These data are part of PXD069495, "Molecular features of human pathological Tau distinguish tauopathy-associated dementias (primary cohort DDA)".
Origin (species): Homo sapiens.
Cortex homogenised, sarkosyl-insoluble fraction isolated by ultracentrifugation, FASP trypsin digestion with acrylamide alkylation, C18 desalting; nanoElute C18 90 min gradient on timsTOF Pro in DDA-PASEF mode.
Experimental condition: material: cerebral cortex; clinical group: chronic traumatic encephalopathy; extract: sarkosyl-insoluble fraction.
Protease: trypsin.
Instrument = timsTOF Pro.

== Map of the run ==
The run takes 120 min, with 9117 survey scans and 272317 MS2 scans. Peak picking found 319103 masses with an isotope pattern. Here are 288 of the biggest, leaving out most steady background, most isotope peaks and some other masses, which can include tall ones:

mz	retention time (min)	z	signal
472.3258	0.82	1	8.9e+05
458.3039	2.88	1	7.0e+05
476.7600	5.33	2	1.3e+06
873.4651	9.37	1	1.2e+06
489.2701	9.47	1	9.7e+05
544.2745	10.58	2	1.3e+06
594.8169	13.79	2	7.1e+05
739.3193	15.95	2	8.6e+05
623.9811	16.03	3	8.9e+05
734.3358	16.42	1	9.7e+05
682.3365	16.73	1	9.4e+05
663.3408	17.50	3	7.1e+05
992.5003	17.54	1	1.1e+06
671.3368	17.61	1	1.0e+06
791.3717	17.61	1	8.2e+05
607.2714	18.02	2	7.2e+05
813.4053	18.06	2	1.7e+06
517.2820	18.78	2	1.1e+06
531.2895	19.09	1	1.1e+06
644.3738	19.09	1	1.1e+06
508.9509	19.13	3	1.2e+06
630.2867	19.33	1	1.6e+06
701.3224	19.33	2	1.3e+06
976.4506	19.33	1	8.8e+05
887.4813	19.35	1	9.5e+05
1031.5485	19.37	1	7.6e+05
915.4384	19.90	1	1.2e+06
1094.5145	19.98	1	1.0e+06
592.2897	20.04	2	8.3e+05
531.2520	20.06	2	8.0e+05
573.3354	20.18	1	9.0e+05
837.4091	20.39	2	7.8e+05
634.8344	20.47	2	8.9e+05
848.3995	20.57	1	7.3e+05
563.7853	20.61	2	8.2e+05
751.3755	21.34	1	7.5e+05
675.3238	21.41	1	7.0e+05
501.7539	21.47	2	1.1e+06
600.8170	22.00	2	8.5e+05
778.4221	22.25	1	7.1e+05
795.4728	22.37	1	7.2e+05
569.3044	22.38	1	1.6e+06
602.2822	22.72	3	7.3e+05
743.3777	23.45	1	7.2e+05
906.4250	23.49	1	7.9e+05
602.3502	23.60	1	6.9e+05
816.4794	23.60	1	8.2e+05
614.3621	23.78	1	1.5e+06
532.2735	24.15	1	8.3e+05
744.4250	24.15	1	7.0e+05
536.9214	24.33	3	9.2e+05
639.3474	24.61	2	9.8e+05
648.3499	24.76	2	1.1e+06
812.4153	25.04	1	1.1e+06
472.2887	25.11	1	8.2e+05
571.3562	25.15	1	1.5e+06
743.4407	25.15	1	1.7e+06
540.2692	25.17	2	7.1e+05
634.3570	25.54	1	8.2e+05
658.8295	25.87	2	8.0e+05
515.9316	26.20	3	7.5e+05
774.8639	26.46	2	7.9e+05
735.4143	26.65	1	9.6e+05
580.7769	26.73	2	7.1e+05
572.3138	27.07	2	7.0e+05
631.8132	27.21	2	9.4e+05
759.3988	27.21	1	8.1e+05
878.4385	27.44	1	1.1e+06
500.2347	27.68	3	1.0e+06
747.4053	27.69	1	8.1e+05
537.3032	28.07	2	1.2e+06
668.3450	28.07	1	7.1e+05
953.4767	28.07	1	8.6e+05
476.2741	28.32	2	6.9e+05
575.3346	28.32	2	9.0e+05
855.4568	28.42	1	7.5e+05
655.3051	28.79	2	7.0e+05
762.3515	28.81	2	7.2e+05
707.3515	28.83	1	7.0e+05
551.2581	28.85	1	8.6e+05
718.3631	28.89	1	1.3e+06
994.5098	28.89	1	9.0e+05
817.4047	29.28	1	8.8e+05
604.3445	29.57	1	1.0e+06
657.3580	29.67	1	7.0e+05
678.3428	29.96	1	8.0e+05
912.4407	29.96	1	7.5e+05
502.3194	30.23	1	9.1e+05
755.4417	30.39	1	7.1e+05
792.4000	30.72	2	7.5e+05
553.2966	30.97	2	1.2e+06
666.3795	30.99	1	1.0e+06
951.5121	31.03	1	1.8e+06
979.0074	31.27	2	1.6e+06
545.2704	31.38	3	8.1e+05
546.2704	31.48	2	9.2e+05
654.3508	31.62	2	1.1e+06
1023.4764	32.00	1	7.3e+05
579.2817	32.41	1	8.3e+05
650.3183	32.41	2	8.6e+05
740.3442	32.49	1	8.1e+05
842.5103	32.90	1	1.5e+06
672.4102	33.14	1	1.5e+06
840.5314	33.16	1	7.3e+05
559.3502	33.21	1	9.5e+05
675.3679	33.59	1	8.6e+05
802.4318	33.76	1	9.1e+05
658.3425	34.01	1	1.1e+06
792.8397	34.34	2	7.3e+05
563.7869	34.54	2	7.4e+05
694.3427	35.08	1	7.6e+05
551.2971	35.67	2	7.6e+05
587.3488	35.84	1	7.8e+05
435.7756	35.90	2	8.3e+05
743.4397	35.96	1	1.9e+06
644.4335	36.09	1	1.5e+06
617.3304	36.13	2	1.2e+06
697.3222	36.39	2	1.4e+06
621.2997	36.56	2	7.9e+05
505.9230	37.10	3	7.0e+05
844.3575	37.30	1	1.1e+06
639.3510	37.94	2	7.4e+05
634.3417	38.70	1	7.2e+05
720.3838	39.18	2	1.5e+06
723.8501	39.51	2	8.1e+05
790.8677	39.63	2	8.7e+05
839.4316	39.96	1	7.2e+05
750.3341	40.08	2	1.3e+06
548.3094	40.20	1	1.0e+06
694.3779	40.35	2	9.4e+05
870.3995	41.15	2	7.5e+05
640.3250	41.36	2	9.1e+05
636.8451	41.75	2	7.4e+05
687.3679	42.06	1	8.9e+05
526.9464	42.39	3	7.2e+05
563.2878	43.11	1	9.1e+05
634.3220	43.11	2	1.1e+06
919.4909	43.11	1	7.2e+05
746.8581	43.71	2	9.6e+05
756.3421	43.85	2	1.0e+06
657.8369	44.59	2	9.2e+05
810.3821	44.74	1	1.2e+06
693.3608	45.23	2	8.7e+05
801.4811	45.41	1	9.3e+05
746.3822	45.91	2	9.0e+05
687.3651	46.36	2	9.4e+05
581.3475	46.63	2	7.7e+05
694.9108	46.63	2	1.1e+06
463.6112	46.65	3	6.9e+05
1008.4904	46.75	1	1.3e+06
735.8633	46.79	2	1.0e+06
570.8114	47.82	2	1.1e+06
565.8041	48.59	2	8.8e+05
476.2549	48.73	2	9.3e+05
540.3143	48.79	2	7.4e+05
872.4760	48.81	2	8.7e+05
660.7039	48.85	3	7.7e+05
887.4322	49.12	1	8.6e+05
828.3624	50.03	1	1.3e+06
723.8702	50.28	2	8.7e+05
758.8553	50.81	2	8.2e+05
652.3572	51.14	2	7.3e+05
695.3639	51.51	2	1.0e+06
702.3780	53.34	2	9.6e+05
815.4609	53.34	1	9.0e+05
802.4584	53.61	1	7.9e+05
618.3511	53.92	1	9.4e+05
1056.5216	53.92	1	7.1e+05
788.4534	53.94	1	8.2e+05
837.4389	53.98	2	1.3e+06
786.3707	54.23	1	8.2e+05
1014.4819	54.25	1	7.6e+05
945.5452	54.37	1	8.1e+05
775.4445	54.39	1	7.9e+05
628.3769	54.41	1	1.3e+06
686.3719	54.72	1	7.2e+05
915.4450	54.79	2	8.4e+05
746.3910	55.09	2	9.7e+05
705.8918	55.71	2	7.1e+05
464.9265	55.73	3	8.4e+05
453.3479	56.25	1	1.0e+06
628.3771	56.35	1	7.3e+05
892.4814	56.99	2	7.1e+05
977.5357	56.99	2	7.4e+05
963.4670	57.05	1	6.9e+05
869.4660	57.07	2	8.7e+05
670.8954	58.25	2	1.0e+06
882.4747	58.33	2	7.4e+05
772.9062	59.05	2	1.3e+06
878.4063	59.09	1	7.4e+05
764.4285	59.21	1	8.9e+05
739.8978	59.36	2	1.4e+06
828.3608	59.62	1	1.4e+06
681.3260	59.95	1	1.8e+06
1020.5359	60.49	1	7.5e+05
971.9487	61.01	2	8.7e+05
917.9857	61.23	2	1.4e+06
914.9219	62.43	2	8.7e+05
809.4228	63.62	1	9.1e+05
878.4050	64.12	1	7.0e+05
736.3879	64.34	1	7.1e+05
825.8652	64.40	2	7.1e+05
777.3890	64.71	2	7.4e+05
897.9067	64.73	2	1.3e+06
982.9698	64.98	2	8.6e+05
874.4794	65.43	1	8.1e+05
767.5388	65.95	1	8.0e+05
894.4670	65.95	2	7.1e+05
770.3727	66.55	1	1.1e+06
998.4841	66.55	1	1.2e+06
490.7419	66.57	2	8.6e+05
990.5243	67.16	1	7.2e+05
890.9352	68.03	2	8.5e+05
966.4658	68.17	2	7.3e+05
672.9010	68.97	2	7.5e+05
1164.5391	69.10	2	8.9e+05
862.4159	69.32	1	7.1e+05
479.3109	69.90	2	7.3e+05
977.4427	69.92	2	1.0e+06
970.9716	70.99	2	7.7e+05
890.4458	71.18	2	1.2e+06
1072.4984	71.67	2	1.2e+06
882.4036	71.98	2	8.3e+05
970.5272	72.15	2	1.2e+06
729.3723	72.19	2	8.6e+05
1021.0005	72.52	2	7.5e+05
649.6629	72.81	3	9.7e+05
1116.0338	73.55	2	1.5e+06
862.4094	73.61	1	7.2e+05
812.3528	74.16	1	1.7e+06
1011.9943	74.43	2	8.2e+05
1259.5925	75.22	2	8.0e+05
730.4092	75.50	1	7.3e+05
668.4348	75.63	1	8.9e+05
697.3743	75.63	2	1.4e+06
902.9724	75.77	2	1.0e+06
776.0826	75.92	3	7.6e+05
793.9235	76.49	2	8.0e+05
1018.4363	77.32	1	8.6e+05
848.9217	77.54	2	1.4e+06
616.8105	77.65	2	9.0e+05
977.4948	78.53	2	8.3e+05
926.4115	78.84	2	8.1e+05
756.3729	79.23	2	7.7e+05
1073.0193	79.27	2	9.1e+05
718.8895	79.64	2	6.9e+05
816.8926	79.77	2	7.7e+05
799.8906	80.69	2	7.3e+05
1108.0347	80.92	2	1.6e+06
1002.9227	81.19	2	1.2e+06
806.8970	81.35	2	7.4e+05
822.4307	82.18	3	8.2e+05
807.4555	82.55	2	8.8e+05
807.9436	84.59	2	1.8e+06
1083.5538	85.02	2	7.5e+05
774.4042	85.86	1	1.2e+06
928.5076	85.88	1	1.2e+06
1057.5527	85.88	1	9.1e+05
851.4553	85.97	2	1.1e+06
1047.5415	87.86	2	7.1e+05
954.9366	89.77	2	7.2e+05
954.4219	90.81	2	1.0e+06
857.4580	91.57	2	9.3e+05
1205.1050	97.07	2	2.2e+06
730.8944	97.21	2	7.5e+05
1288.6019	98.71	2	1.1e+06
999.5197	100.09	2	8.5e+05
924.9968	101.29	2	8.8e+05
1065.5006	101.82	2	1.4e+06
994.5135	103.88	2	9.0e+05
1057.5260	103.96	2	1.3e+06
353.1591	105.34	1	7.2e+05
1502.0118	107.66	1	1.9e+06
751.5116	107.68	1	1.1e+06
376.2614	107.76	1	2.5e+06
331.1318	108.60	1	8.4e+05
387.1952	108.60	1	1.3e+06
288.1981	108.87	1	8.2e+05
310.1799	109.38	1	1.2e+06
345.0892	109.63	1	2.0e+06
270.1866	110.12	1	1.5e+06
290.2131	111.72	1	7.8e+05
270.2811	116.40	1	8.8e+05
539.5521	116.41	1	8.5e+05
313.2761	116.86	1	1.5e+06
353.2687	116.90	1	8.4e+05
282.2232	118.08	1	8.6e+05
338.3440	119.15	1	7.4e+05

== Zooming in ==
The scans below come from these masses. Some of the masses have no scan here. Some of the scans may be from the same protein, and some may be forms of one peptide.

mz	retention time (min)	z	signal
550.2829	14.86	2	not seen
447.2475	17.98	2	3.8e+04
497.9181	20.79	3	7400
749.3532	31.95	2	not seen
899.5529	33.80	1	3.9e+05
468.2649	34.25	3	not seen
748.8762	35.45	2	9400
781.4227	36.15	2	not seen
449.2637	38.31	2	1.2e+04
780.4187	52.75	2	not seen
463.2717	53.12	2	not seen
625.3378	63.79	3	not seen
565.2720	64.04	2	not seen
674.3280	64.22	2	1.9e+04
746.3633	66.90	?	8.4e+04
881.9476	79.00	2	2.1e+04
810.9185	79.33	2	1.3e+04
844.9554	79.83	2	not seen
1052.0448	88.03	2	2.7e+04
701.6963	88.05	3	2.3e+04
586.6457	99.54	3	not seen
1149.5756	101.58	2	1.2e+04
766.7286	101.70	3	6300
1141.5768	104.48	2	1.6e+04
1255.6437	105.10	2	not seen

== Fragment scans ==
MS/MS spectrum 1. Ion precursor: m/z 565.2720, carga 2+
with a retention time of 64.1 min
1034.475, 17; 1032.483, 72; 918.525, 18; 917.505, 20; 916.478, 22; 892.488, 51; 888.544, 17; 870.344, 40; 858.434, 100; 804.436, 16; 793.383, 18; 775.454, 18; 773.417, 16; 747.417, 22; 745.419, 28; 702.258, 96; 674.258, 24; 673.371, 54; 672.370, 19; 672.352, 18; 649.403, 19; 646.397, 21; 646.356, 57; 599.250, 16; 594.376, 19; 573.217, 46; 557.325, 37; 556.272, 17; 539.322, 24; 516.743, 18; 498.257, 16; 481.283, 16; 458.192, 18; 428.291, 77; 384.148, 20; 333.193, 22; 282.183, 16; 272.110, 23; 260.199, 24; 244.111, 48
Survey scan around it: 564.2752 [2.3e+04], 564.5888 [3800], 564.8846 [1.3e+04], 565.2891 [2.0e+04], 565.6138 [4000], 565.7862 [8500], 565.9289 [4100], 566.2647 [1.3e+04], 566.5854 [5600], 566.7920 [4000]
Match: PC[Propionamide]WDEPAIK
Probability correct: 0.99
Protein: Puromycin-sensitive aminopeptidase (NPEPPS, P55786)
Explained peaks:
  260.199 y(2)
  428.291 y(4)
  557.325 y(5)
  672.352 y(6)
  858.434 y(7)
  1032.483 y(8)
  516.743 y(8) 2+
  272.110 b(2)
  458.192 b(3)
  573.217 b(4)
  702.258 b(5)
  870.344 b(7)
  539.322 y(5)-H2O
  244.111 a(2)
  674.258 a(5)
  556.272 precursor-H2O 2+
  282.183 PAI internal

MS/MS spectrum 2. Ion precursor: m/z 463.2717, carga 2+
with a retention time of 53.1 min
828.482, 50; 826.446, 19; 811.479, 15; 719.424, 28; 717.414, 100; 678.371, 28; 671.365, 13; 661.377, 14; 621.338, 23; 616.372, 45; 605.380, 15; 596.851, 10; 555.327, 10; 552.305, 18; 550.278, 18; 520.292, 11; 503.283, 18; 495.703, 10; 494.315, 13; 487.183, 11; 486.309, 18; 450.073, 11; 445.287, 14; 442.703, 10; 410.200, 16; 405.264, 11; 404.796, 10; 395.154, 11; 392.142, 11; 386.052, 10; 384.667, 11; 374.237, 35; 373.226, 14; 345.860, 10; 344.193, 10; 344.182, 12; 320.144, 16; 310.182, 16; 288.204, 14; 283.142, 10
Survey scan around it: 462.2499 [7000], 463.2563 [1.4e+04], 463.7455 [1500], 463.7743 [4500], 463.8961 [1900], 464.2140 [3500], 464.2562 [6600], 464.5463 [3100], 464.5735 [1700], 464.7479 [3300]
Match: FLIQ[Deamidated]LYK
Probability correct: 0.70
Protein: DENN domain-containing protein 5B (DENND5B, Q6ZUT9), if the peptide is right
Explained peaks:
  310.182 y(2)
  552.305 y(4)
  374.237 b(3)
  503.283 b(4)
  616.372 b(5)

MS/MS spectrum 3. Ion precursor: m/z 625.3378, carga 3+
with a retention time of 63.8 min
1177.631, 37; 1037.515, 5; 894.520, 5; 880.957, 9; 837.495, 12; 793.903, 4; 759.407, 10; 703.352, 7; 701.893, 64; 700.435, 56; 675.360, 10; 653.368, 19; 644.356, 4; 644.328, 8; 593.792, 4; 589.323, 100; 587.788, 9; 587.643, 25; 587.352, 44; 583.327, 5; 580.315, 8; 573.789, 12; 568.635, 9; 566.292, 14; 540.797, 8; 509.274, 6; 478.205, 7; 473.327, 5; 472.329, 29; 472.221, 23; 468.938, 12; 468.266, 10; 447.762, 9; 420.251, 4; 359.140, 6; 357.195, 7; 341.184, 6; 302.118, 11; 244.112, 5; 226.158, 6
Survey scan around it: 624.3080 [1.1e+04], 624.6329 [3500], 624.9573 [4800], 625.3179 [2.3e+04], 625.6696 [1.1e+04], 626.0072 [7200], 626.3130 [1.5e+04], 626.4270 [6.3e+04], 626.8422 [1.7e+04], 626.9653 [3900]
Match: LGWDPKPGEGHLDALLR
Probability correct: 0.99
Protein: Puromycin-sensitive aminopeptidase (NPEPPS, P55786)
Explained peaks:
  472.329 y(4)
  587.352 y(5)
  700.435 y(6)
  837.495 y(7)
  894.520 y(8)
  447.762 y(8) 2+
  540.797 y(10) 2+
  1177.631 y(11)
  589.323 y(11) 2+
  653.368 y(12) 2+
  701.893 y(13) 2+
  759.407 y(14) 2+
  568.635 y(15) 3+
  880.957 y(16) 2+
  587.643 y(16) 3+
  357.195 b(3)
  472.221 b(4)
  1037.515 b(10)
  587.788 b(11) 2+
  644.328 b(12) 2+
  793.903 b(15) 2+
  580.315 y(11)-H2O 2+
  644.356 y(12)-H2O 2+
  341.184 DPK internal
  478.205 PGEGH internal
  509.274 PKPGE internal
  566.292 PKPGEG internal

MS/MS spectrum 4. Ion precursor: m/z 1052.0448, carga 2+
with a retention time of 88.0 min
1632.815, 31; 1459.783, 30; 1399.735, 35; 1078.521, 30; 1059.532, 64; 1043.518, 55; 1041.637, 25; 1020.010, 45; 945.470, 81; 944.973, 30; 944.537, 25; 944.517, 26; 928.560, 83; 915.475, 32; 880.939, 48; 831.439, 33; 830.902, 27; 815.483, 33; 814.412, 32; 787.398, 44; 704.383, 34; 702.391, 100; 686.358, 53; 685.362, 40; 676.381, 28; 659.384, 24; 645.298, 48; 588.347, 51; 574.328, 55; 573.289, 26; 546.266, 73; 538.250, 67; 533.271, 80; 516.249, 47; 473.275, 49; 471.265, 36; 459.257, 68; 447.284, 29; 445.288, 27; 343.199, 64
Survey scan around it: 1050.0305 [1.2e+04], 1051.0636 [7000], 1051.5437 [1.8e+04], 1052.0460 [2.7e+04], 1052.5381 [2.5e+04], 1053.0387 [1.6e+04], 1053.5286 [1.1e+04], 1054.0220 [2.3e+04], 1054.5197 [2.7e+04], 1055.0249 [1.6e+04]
Match: TIQQC[Propionamide]C[Propionamide]ENILLNAAWLK
Probability correct: 0.99
Protein: Puromycin-sensitive aminopeptidase (NPEPPS, P55786)
Explained peaks:
  588.347 y(5)
  702.391 y(6)
  815.483 y(7)
  928.560 y(8)
  1041.637 y(9)
  1632.815 y(13)
  880.939 y(14) 2+
  944.973 y(15) 2+
  343.199 b(3)
  645.298 b(5)
  685.362 y(6)-NH3
  1043.518 precursor-NH3 2+
Looks chimeric with: FTANVGIQIVGDDLTVTNPK, 2+, precursor 1051.56. Ions: y(4) 459.257, b(5) 533.271, b(8) 831.439, b(9) 944.517, y(10) 1059.532, y(13) 1399.735

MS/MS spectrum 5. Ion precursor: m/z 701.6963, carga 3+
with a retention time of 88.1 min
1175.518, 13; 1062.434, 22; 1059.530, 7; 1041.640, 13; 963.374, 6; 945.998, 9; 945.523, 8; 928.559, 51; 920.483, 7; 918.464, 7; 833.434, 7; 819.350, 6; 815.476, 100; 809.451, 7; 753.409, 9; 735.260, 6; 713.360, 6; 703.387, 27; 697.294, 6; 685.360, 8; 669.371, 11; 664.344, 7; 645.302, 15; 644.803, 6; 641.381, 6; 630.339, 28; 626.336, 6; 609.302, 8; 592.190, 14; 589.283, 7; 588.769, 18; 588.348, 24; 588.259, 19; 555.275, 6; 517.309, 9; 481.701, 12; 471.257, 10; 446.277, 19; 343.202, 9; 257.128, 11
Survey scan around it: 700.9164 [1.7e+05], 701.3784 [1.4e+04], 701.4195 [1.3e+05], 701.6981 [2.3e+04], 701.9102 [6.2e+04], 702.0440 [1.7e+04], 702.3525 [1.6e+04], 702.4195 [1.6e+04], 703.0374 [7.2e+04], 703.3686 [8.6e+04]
The same neutral mass as scan 4, at another charge and at about the same time. Shared peaks include that scan's b(3), b(5), y(5), y(7), y(8) and y(9).
Match: TIQQC[Propionamide]C[Propionamide]ENILLNAAWLK
Probability correct: 0.99
Protein: Puromycin-sensitive aminopeptidase (NPEPPS, P55786)
Explained peaks:
  446.277 y(3)
  517.309 y(4)
  588.348 y(5)
  815.476 y(7)
  928.559 y(8)
  1041.640 y(9)
  343.202 b(3)
  471.257 b(4)
  645.302 b(5)
  819.350 b(6)
  1062.434 b(8)
  1175.518 b(9)
  685.360 y(6)-NH3

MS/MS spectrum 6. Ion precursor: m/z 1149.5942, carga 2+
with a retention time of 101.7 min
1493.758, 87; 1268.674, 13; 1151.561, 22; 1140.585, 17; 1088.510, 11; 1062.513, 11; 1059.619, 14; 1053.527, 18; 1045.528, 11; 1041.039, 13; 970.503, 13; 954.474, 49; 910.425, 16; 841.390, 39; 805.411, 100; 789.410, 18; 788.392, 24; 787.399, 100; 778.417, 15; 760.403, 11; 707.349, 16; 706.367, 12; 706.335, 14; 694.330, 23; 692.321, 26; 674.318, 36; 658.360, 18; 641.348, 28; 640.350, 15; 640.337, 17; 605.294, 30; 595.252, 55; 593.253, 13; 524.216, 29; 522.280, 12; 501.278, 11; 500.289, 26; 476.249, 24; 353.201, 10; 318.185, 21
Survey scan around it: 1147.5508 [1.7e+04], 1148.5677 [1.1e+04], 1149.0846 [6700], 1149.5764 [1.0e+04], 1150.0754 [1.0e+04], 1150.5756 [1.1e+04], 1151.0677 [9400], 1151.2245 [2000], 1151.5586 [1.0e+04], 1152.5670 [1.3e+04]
Match: FAVSAESLPETLVIFVADM[Oxidation]SR
Probability correct: 0.99
Protein: Cytoplasmic dynein 1 light intermediate chain 2 (DYNC1LI2, O43237)
Explained peaks:
  524.216 y(4)
  595.252 y(5)
  694.330 y(6)
  841.390 y(7)
  954.474 y(8)
  1053.527 y(9)
  1493.758 y(13)
  318.185 b(3)
  476.249 b(5)
  605.294 b(6)
  692.321 b(7)
  805.411 b(8)
  674.318 b(7)-H2O
  787.399 b(8)-H2O
  1140.585 precursor-H2O 2+

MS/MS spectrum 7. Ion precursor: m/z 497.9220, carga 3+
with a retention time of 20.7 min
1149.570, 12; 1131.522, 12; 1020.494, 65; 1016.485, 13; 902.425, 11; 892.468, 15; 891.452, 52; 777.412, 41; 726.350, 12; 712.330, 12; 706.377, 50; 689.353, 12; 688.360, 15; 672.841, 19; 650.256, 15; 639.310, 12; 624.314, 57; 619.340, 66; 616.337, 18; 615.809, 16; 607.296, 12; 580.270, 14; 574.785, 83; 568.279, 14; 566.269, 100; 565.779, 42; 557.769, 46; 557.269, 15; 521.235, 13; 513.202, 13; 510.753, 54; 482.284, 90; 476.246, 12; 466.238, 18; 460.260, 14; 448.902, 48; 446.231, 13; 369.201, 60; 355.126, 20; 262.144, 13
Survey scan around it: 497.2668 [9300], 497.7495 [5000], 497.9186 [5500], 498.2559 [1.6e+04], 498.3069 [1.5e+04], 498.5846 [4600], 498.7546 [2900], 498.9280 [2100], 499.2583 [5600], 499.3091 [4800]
Match: FPVQENASHLHGR
Probability correct: 0.99
Protein: Ferry endosomal RAB5 effector complex subunit 3 (FERRY3, Q9NQ89)
Explained peaks:
  369.201 y(3)
  482.284 y(4)
  619.340 y(5)
  706.377 y(6)
  777.412 y(7)
  891.452 y(8)
  446.231 y(8) 2+
  1020.494 y(9)
  510.753 y(9) 2+
  574.785 y(10) 2+
  624.314 y(11) 2+
  672.841 y(12) 2+
  688.360 y(6)-H2O
  689.353 y(6)-NH3
  1131.522 y(10)-NH3
  565.779 y(10)-H2O 2+
  566.269 y(10)-NH3 2+
  615.809 y(11)-NH3 2+
  639.310 PVQENA internal

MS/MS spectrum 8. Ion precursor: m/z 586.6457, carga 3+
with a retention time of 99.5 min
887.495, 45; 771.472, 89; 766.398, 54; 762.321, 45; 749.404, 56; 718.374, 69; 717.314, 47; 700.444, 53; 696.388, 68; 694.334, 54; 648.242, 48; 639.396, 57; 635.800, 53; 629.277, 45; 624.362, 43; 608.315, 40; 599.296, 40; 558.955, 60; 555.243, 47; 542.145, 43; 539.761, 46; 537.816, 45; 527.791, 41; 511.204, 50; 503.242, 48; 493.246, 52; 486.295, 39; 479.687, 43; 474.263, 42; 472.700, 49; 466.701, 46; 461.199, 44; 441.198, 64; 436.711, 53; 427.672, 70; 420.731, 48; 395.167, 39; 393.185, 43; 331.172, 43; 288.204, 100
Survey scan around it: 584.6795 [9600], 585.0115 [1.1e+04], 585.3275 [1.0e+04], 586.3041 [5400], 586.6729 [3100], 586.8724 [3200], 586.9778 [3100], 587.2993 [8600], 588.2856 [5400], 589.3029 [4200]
Match: QEEVC[Propionamide]VIDALLADIR
Probability correct: 0.90
Protein: Inverted formin-2 (INF2, Q27J81)
Explained peaks:
  288.204 y(2)
  474.263 y(4)
  700.444 y(6)
  771.472 y(7)

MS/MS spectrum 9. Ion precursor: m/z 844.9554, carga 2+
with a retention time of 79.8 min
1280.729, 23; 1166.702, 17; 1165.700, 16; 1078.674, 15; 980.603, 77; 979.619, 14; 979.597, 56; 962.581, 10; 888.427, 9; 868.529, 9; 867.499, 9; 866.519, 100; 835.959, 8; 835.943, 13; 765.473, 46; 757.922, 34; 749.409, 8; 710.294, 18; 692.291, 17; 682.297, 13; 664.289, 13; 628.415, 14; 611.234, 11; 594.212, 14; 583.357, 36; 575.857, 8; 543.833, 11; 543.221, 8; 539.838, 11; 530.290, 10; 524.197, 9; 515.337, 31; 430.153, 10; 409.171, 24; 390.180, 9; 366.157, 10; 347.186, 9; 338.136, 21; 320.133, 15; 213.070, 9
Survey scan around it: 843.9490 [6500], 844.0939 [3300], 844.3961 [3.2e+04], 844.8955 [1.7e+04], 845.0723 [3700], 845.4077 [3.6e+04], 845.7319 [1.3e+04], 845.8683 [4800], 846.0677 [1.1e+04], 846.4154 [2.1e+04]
Match: SSYADSVLTHLNLLR
Probability correct: 0.99
Protein: Ectoderm-neural cortex protein 1 (ENC1, O14682)
Explained peaks:
  515.337 y(4)
  628.415 y(5)
  765.473 y(6)
  866.519 y(7)
  979.597 y(8)
  1078.674 y(9)
  539.838 y(9) 2+
  1165.700 y(10)
  583.357 y(10) 2+
  1280.729 y(11)
  757.922 y(13) 2+
  338.136 b(3)
  409.171 b(4)
  524.197 b(5)
  611.234 b(6)
  710.294 b(7)
  962.581 y(8)-NH3
  749.409 y(13)-NH3 2+
  692.291 b(7)-H2O
  835.943 precursor-H2O 2+
  1166.702 y(10) isotope

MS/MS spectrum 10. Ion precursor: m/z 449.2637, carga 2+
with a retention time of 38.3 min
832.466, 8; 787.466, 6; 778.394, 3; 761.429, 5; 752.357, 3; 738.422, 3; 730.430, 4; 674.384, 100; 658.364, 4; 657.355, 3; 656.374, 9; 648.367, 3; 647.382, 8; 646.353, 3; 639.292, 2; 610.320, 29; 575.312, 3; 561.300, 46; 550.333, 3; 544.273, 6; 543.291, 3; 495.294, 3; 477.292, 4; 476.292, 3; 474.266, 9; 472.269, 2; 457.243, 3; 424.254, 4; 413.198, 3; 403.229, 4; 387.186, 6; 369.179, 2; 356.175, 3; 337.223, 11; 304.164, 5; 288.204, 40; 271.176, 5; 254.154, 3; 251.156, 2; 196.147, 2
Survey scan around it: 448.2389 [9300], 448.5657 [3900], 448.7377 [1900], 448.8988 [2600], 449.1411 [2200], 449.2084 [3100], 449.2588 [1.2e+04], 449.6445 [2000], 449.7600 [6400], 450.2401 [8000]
Match: unassigned

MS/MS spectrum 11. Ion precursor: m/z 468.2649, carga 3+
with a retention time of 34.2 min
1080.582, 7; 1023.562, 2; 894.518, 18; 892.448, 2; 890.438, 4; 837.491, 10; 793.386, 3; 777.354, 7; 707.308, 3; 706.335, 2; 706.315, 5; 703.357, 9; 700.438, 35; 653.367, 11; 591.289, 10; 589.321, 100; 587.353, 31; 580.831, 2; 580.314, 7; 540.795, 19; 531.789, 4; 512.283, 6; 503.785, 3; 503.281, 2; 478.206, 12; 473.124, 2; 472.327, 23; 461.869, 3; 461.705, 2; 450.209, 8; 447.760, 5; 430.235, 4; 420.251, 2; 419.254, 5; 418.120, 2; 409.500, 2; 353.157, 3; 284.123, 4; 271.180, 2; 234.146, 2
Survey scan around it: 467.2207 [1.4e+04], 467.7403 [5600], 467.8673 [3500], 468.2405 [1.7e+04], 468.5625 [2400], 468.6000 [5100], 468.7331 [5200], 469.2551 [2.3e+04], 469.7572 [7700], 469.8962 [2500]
Compared with scan 3, this peptide measures about 471.22 Da lighter. The peaks in common include that scan's y(5), y(6), y(7), y(8), y(8) 2+, y(10) 2+, y(11) 2+ and y(12) 2+.
Match: PKPGEGHLDALLR
Probability correct: 0.99
Protein: Puromycin-sensitive aminopeptidase (NPEPPS, P55786)
Explained peaks:
  472.327 y(4)
  587.353 y(5)
  700.438 y(6)
  837.491 y(7)
  419.254 y(7) 2+
  894.518 y(8)
  447.760 y(8) 2+
  1023.562 y(9)
  512.283 y(9) 2+
  1080.582 y(10)
  540.795 y(10) 2+
  589.321 y(11) 2+
  653.367 y(12) 2+
  703.357 b(7)
  271.180 y(2)-NH3
  503.281 y(9)-H2O 2+
  531.789 y(10)-H2O 2+
  580.314 y(11)-H2O 2+
  284.123 PGE internal
  478.206 PGEGH internal
  591.289 PGEGHL internal
  503.785 y(9)-H2O 2+ isotope

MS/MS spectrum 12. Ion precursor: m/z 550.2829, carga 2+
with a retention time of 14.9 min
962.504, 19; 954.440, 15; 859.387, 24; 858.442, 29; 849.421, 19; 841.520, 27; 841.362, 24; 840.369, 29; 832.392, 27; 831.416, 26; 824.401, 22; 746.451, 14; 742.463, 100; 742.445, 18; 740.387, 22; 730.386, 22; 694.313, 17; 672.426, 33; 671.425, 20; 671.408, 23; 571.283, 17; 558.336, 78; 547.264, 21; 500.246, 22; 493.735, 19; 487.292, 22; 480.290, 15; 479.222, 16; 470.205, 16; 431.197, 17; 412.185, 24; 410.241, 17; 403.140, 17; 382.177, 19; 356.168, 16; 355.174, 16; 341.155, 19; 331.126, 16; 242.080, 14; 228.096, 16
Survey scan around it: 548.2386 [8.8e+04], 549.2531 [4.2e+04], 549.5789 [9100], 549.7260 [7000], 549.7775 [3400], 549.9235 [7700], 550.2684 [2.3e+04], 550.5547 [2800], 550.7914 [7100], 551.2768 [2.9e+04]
Match: HIQNMSEIK
Probability correct: 0.90
Protein: DENN domain-containing protein 5B (DENND5B, Q6ZUT9)
Explained peaks:
  849.421 y(7)
  962.504 y(8)
  356.168 b(6) 2+
  840.369 b(7)
  831.416 y(7)-H2O
  832.392 y(7)-NH3

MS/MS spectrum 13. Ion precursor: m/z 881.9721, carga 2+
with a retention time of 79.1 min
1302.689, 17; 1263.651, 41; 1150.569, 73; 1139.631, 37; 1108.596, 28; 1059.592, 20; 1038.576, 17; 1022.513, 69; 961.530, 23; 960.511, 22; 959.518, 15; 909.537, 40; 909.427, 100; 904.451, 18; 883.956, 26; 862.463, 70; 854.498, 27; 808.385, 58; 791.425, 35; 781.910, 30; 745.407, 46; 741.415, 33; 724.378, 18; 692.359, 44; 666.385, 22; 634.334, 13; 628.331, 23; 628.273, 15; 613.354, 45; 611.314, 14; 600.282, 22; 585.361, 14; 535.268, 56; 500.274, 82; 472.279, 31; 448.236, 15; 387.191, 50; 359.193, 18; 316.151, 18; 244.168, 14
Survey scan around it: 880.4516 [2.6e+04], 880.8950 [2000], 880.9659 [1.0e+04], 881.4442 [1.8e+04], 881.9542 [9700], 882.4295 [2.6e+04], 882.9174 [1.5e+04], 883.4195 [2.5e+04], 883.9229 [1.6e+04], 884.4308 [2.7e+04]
Match: ISDALLQLTC[Propionamide]VSC[Propionamide]VR
Probability correct: 0.99
Protein: Inverted formin-2 (INF2, Q27J81)
Explained peaks:
  448.236 y(3)
  535.268 y(4)
  634.334 y(5)
  808.385 y(6)
  909.427 y(7)
  1022.513 y(8)
  1150.569 y(9)
  1263.651 y(10)
  724.378 y(12) 2+
  781.910 y(13) 2+
  316.151 b(3)
  387.191 b(4)
  500.274 b(5)
  613.354 b(6)
  741.415 b(7)
  854.498 b(8)
  359.193 a(4)
  472.279 a(5)
  585.361 a(6)

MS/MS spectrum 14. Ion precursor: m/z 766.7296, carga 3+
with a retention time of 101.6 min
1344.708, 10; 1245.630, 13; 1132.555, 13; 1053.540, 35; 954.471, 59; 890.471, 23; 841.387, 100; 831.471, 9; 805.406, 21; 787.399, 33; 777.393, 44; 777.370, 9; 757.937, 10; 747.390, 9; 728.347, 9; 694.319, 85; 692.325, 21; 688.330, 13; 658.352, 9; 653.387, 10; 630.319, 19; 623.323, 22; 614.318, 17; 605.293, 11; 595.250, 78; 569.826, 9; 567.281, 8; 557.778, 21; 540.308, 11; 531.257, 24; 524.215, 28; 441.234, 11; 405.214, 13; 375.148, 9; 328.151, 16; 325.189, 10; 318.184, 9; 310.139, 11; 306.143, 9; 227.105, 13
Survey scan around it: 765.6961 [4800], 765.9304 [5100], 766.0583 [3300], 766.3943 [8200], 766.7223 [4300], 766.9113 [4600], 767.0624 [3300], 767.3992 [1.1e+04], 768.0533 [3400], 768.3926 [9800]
Same neutral mass as scan 6, at another charge and at about the same time. Recurring here: scan 6's b(7), b(8), y(4), y(5), y(6), y(7), y(8) and y(9).
Match: FAVSAESLPETLVIFVADM[Oxidation]SR
Probability correct: 0.99
Protein: Cytoplasmic dynein 1 light intermediate chain 2 (DYNC1LI2, O43237)
Explained peaks:
  524.215 y(4)
  595.250 y(5)
  694.319 y(6)
  841.387 y(7)
  954.471 y(8)
  1053.540 y(9)
  747.390 y(13) 2+
  318.184 b(3)
  405.214 b(4)
  605.293 b(6)
  692.325 b(7)
  805.406 b(8)
  1132.555 b(11)
  1245.630 b(12)
  1344.708 b(13)
  630.319 y(6)-CH4SO
  777.393 y(7)-CH4SO
  890.471 y(8)-CH4SO
  787.399 b(8)-H2O
  227.105 PE internal
  310.139 PET-H2O internal
  328.151 PET internal
  441.234 LPET internal
  653.387 PETLVI internal

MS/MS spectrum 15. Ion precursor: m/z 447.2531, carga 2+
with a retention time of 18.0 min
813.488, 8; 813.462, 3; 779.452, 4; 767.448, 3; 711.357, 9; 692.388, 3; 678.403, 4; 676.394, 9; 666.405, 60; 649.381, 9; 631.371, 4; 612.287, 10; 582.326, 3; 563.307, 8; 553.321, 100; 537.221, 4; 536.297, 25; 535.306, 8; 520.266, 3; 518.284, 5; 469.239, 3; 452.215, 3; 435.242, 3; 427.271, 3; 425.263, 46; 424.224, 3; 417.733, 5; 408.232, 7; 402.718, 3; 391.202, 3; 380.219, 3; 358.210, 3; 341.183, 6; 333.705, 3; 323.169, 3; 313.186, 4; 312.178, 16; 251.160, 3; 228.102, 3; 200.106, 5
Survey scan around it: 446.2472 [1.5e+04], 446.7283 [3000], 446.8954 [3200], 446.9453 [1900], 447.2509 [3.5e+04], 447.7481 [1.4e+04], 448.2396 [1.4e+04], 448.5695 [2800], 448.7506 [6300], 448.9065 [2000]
Match: EPIQLHR selected as M+1
Probability correct: 0.75
Protein: Carbonic anhydrase 4 (CA4, P22748), if the peptide is right
Explained peaks:
  312.178 y(2)
  425.263 y(3)
  553.321 y(4)
  666.405 y(5)
  333.705 y(5) 2+
  408.232 y(3)-NH3
  536.297 y(4)-NH3
  649.381 y(5)-NH3

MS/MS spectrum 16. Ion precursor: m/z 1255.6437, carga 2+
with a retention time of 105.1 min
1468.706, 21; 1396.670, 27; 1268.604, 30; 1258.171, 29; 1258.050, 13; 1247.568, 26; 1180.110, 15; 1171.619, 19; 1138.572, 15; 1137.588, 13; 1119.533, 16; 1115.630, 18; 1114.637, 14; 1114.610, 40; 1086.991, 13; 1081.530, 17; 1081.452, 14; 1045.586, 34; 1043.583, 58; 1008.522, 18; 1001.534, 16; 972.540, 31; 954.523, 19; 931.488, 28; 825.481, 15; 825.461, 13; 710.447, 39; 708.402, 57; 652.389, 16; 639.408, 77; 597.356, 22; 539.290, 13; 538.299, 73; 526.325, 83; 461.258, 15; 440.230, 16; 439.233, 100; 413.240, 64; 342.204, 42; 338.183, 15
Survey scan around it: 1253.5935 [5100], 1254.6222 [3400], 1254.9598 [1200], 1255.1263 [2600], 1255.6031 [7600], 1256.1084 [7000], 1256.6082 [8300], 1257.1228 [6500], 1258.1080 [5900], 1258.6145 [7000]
Match: IDLIAIADFAAGAMENWGLVTYR
Probability correct: 0.98
Protein: Puromycin-sensitive aminopeptidase (NPEPPS, P55786)
Explained peaks:
  338.183 y(2)
  439.233 y(3)
  538.299 y(4)
  708.402 y(6)
  1008.522 y(8)
  1137.588 y(9)
  1268.604 y(10)
  1396.670 y(12)
  342.204 b(3)
  526.325 b(5)
  639.408 b(6)
  710.447 b(7)
  825.481 b(8)
  972.540 b(9)
  1043.583 b(10)
  1114.610 b(11)
  1171.619 b(12)
  954.523 b(9)-H2O
  413.240 DLIA internal

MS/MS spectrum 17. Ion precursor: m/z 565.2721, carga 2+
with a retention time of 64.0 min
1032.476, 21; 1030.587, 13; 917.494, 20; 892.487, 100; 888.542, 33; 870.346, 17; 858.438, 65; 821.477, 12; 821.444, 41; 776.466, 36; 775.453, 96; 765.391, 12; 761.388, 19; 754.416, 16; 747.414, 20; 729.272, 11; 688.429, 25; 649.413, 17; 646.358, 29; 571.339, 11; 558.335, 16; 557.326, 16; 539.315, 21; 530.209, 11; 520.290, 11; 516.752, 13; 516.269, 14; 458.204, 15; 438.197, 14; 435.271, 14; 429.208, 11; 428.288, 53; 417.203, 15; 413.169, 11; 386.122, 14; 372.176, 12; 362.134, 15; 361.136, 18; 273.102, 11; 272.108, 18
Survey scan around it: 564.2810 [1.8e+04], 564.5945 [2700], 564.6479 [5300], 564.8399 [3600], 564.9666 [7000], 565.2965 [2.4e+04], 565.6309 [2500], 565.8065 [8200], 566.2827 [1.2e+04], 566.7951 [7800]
Same precursor as scan 1 and at about the same time. Shared peaks include that scan's b(2), b(7), y(4), y(5), y(7), y(8) and y(8) 2+.
Match: PC[Propionamide]WDEPAIK
Probability correct: 0.99
Protein: Puromycin-sensitive aminopeptidase (NPEPPS, P55786)
Explained peaks:
  428.288 y(4)
  557.326 y(5)
  858.438 y(7)
  1032.476 y(8)
  516.752 y(8) 2+
  272.108 b(2)
  870.346 b(7)
  539.315 y(5)-H2O
  413.169 DEPA internal

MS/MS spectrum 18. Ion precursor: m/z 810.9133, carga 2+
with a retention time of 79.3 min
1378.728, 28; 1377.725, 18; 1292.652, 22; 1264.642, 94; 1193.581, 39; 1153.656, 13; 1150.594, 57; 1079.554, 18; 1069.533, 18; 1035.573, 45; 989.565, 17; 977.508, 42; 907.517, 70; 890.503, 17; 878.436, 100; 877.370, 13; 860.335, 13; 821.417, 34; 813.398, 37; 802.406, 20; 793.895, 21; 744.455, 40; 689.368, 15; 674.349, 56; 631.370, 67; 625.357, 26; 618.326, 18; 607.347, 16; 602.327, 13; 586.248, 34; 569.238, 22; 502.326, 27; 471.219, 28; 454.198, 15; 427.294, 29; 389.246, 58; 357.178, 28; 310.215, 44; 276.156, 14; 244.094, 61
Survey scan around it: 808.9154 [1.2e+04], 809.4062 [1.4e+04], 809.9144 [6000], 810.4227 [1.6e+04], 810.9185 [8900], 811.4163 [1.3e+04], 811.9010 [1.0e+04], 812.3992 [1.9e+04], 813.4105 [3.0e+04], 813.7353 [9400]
Match: DQLNDQYLELLEK
Probability correct: 0.99
Protein: Coiled-coil domain-containing protein 93 (CCDC93, Q567U6)
Explained peaks:
  276.156 y(2)
  389.246 y(3)
  502.326 y(4)
  631.370 y(5)
  744.455 y(6)
  907.517 y(7)
  1035.573 y(8)
  1150.594 y(9)
  1264.642 y(10)
  1377.725 y(11)
  689.368 y(11) 2+
  244.094 b(2)
  357.178 b(3)
  471.219 b(4)
  586.248 b(5)
  877.370 b(7)
  890.503 y(7)-NH3
  454.198 b(4)-NH3
  860.335 b(7)-NH3
  802.406 precursor-NH3 2+
  1378.728 y(11) isotope

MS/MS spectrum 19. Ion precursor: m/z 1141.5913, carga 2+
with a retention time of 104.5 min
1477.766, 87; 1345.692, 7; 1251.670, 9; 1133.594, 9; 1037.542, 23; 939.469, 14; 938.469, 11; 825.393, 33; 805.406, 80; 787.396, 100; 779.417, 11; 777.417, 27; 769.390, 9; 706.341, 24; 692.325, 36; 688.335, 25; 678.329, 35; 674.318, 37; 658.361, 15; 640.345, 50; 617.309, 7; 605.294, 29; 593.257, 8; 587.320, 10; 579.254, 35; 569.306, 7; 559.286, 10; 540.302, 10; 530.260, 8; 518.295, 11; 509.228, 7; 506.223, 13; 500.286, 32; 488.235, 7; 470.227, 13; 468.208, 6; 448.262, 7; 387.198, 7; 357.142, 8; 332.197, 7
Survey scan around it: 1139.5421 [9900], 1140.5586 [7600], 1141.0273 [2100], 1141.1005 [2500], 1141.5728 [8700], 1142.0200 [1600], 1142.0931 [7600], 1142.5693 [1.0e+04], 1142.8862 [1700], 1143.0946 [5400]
Relative to scan 14, this peptide measures about 16.00 Da lighter. Recurring here: scan 14's b(6), b(7) and b(8). Shifted by that mass: that scan's y(5) to 579.254, y(6) to 678.329, y(7) to 825.393, y(8) to 938.469, y(9) to 1037.542.
Match: FAVSAESLPETLVIFVADMSR
Probability correct: 0.99
Protein: Cytoplasmic dynein 1 light intermediate chain 2 (DYNC1LI2, O43237)
Explained peaks:
  579.254 y(5)
  678.329 y(6)
  825.393 y(7)
  938.469 y(8)
  1037.542 y(9)
  1251.670 y(11)
  1477.766 y(13)
  939.469 y(17) 2+
  605.294 b(6)
  692.325 b(7)
  805.406 b(8)
  1133.594 y(10)-NH3
  387.198 b(4)-H2O
  674.318 b(7)-H2O
  787.396 b(8)-H2O
  777.417 a(8)
  540.302 PETLV internal

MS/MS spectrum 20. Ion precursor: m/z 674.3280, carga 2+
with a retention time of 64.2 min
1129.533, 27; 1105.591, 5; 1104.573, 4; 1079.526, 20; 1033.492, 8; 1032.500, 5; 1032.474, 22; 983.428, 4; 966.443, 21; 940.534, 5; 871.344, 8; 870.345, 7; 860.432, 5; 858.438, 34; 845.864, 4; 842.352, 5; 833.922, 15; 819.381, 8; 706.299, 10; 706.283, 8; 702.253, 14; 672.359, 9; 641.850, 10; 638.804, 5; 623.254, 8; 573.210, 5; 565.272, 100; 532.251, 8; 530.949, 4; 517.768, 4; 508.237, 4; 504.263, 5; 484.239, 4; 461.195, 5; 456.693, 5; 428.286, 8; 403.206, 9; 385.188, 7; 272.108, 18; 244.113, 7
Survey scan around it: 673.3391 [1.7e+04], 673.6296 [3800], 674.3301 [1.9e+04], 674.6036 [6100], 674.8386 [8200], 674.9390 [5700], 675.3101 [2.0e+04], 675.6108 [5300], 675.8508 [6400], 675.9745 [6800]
Against scan 17, this peptide measures about 218.11 Da heavier. The peaks in common include scan 17's y(4), y(7) and y(8).
Match: AFPC[Propionamide]WDEPAIK
Probability correct: 0.99
Protein: Puromycin-sensitive aminopeptidase (NPEPPS, P55786)
Explained peaks:
  428.286 y(4)
  672.359 y(6)
  858.438 y(7)
  1032.474 y(8)
  1129.533 y(9)
  565.272 y(9) 2+
  638.804 y(10) 2+
  508.237 y(8)-NH3 2+
  244.113 PC[Propionamide]-CO internal
  272.108 PC[Propionamide] internal
  573.210 PC[Propionamide]WD internal
  702.253 PC[Propionamide]WDE internal

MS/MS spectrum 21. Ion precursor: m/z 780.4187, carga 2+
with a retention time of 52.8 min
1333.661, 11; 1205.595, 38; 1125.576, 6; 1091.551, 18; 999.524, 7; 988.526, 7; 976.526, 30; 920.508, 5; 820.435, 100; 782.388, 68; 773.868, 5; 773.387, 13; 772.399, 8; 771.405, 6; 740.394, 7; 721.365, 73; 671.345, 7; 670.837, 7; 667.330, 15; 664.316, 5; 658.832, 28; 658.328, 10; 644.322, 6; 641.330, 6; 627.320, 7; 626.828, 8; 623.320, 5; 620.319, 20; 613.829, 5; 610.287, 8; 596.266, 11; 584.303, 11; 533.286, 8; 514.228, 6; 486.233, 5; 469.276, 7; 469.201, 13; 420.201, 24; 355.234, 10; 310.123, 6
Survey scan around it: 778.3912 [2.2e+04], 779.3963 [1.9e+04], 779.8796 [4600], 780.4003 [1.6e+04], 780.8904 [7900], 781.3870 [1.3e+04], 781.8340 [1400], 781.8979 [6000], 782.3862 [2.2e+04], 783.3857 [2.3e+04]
Match: ILQNDGVVTSLC[Propionamide]AR
Probability correct: 0.99
Protein: Ectoderm-neural cortex protein 1 (ENC1, O14682)
Explained peaks:
  420.201 y(3)
  533.286 y(4)
  620.319 y(5)
  721.365 y(6)
  820.435 y(7)
  976.526 y(9)
  1091.551 y(10)
  1205.595 y(11)
  1333.661 y(12)
  667.330 y(12) 2+
  355.234 b(3)
  469.276 b(4)
  584.303 b(5)
  641.330 b(6)
  740.394 b(7)
  658.328 y(12)-H2O 2+
  623.320 b(6)-H2O
  771.405 precursor-H2O 2+

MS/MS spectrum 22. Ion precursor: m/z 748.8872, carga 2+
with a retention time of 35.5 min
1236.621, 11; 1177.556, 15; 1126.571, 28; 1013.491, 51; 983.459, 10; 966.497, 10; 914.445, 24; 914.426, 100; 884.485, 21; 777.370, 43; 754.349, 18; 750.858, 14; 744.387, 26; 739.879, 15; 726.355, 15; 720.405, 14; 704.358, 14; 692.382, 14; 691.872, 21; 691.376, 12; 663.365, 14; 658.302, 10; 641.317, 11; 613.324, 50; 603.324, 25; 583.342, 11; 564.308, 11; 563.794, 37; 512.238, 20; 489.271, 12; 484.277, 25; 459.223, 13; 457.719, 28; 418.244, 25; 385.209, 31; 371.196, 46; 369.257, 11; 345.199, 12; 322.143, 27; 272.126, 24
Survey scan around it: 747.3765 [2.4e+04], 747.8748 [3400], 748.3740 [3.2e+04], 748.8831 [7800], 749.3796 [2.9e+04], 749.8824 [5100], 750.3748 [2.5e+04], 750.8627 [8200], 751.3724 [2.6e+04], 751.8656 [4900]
Match: DGVVLVHC[Propionamide]NAGVSR
Probability correct: 0.99
Protein: Dual specificity protein phosphatase 19 (DUSP19, Q8WTR2)
Explained peaks:
  418.244 y(4)
  489.271 y(5)
  603.324 y(6)
  777.370 y(7)
  914.426 y(8)
  457.719 y(8) 2+
  1013.491 y(9)
  1126.571 y(10)
  563.794 y(10) 2+
  613.324 y(11) 2+
  691.376 y(13) 2+
  272.126 b(3)
  371.196 b(4)
  484.277 b(5)
  583.342 b(6)
  720.405 b(7)
  739.879 precursor-H2O 2+

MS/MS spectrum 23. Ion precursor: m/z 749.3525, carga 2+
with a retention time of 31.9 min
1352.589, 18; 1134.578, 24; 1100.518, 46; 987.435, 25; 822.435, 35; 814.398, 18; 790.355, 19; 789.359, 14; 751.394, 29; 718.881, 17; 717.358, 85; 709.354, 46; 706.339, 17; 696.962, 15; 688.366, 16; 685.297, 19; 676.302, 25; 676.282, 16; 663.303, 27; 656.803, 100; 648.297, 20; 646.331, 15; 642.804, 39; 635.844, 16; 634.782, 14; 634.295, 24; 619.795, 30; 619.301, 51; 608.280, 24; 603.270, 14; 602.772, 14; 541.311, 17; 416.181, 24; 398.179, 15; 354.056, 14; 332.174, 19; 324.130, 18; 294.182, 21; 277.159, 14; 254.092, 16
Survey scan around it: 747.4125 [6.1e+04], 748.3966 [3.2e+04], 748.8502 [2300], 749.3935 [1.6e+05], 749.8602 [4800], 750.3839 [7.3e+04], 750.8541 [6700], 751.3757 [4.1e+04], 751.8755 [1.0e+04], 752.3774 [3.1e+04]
Match: M[Oxidation]LHDYIGDKDFK
Probability correct: 0.99
Protein: Puromycin-sensitive aminopeptidase (NPEPPS, P55786) (or a close relative)
Explained peaks:
  294.182 y(2)
  709.354 y(6)
  822.435 y(7)
  1100.518 y(9)
  619.301 y(10) 2+
  398.179 b(3)
  676.282 b(5)
  789.359 b(6)
  602.772 b(10) 2+
  676.302 b(11) 2+
  277.159 y(2)-NH3
  717.358 precursor-CH4SO 2+
  416.181 GDKD internal
  603.270 b(10) 2+ isotope

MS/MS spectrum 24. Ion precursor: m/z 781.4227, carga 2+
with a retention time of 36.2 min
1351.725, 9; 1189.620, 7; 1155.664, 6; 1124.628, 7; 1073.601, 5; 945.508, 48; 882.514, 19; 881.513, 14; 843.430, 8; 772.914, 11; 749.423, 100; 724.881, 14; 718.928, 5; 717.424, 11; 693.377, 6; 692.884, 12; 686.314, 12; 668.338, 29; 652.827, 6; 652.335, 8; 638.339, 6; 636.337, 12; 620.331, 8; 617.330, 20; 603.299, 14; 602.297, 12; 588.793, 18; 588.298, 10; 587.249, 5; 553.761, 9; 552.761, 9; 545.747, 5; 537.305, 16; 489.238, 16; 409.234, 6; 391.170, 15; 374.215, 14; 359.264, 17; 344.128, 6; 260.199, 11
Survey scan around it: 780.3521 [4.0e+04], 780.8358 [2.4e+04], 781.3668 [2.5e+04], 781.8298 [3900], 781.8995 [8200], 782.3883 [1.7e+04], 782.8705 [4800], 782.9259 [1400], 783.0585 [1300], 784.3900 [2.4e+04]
Match: ILM[Oxidation]DKPEM[Oxidation]NVVLK
Probability correct: 0.99
Protein: Puromycin-sensitive aminopeptidase (NPEPPS, P55786)
Explained peaks:
  260.199 y(2)
  359.264 y(3)
  945.508 y(8)
  1073.601 y(9)
  537.305 y(9) 2+
  668.338 y(11) 2+
  724.881 y(12) 2+
  374.215 b(3)
  489.238 b(4)
  617.330 b(5)
  843.430 b(7)
  552.761 b(9) 2+
  602.297 b(10) 2+
  881.513 y(8)-CH4SO
  1124.628 y(10)-CH4SO
  636.337 y(11)-CH4SO 2+
  692.884 y(12)-CH4SO 2+
  1351.725 b(12)-CH4SO
  749.423 precursor-CH4SO 2+
  772.914 precursor-NH3 2+
  587.249 PEM[Oxidation]NV internal

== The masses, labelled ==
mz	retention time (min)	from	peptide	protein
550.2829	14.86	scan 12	HIQNMSEIK	DENND5B
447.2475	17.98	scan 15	EPIQLHR selected as M+1 (uncertain)	CA4, if the peptide is right
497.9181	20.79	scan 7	FPVQENASHLHGR	FERRY3
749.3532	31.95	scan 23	M[Oxidation]LHDYIGDKDFK	NPEPPS (or a close relative)
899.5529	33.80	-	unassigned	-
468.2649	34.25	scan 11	PKPGEGHLDALLR	NPEPPS
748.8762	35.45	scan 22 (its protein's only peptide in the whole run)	DGVVLVHC[Propionamide]NAGVSR	DUSP19 (rests on one peptide)
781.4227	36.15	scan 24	ILM[Oxidation]DKPEM[Oxidation]NVVLK	NPEPPS
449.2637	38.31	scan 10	unassigned	-
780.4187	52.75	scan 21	ILQNDGVVTSLC[Propionamide]AR	ENC1
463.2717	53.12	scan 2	FLIQ[Deamidated]LYK (uncertain)	DENND5B, if the peptide is right
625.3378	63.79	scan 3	LGWDPKPGEGHLDALLR	NPEPPS
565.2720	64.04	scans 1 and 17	PC[Propionamide]WDEPAIK	NPEPPS
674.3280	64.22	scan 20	AFPC[Propionamide]WDEPAIK	NPEPPS
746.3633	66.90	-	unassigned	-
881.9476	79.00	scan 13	ISDALLQLTC[Propionamide]VSC[Propionamide]VR	INF2
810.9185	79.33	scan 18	DQLNDQYLELLEK	CCDC93
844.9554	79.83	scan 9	SSYADSVLTHLNLLR	ENC1
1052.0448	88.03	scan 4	TIQQC[Propionamide]C[Propionamide]ENILLNAAWLK	NPEPPS
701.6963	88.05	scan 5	TIQQC[Propionamide]C[Propionamide]ENILLNAAWLK	NPEPPS
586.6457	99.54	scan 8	QEEVC[Propionamide]VIDALLADIR	INF2
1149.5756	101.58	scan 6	FAVSAESLPETLVIFVADM[Oxidation]SR	DYNC1LI2
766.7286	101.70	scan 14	FAVSAESLPETLVIFVADM[Oxidation]SR	DYNC1LI2
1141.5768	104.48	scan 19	FAVSAESLPETLVIFVADMSR	DYNC1LI2
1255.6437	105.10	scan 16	IDLIAIADFAAGAMENWGLVTYR	NPEPPS

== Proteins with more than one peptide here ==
- Scans 1, 3, 4, 5, 11, 16, 17, 20, 23 and 24: 8 peptides of Puromycin-sensitive aminopeptidase (NPEPPS, P55786). These scans cover residues 187-197, 305-327, 447-458, 559-571, 690-706 and 883-899 of its 919 residues. 1 of the peptides could also come from a close relative.
- Scans 8 and 13: 2 peptides of Inverted formin-2 (INF2, Q27J81). These scans cover residues 92-106 and 967-981 of its 1249 residues.
- Scans 9 and 21: 2 peptides of Ectoderm-neural cortex protein 1 (ENC1, O14682). These scans cover residues 26-40 and 276-289 of its 589 residues.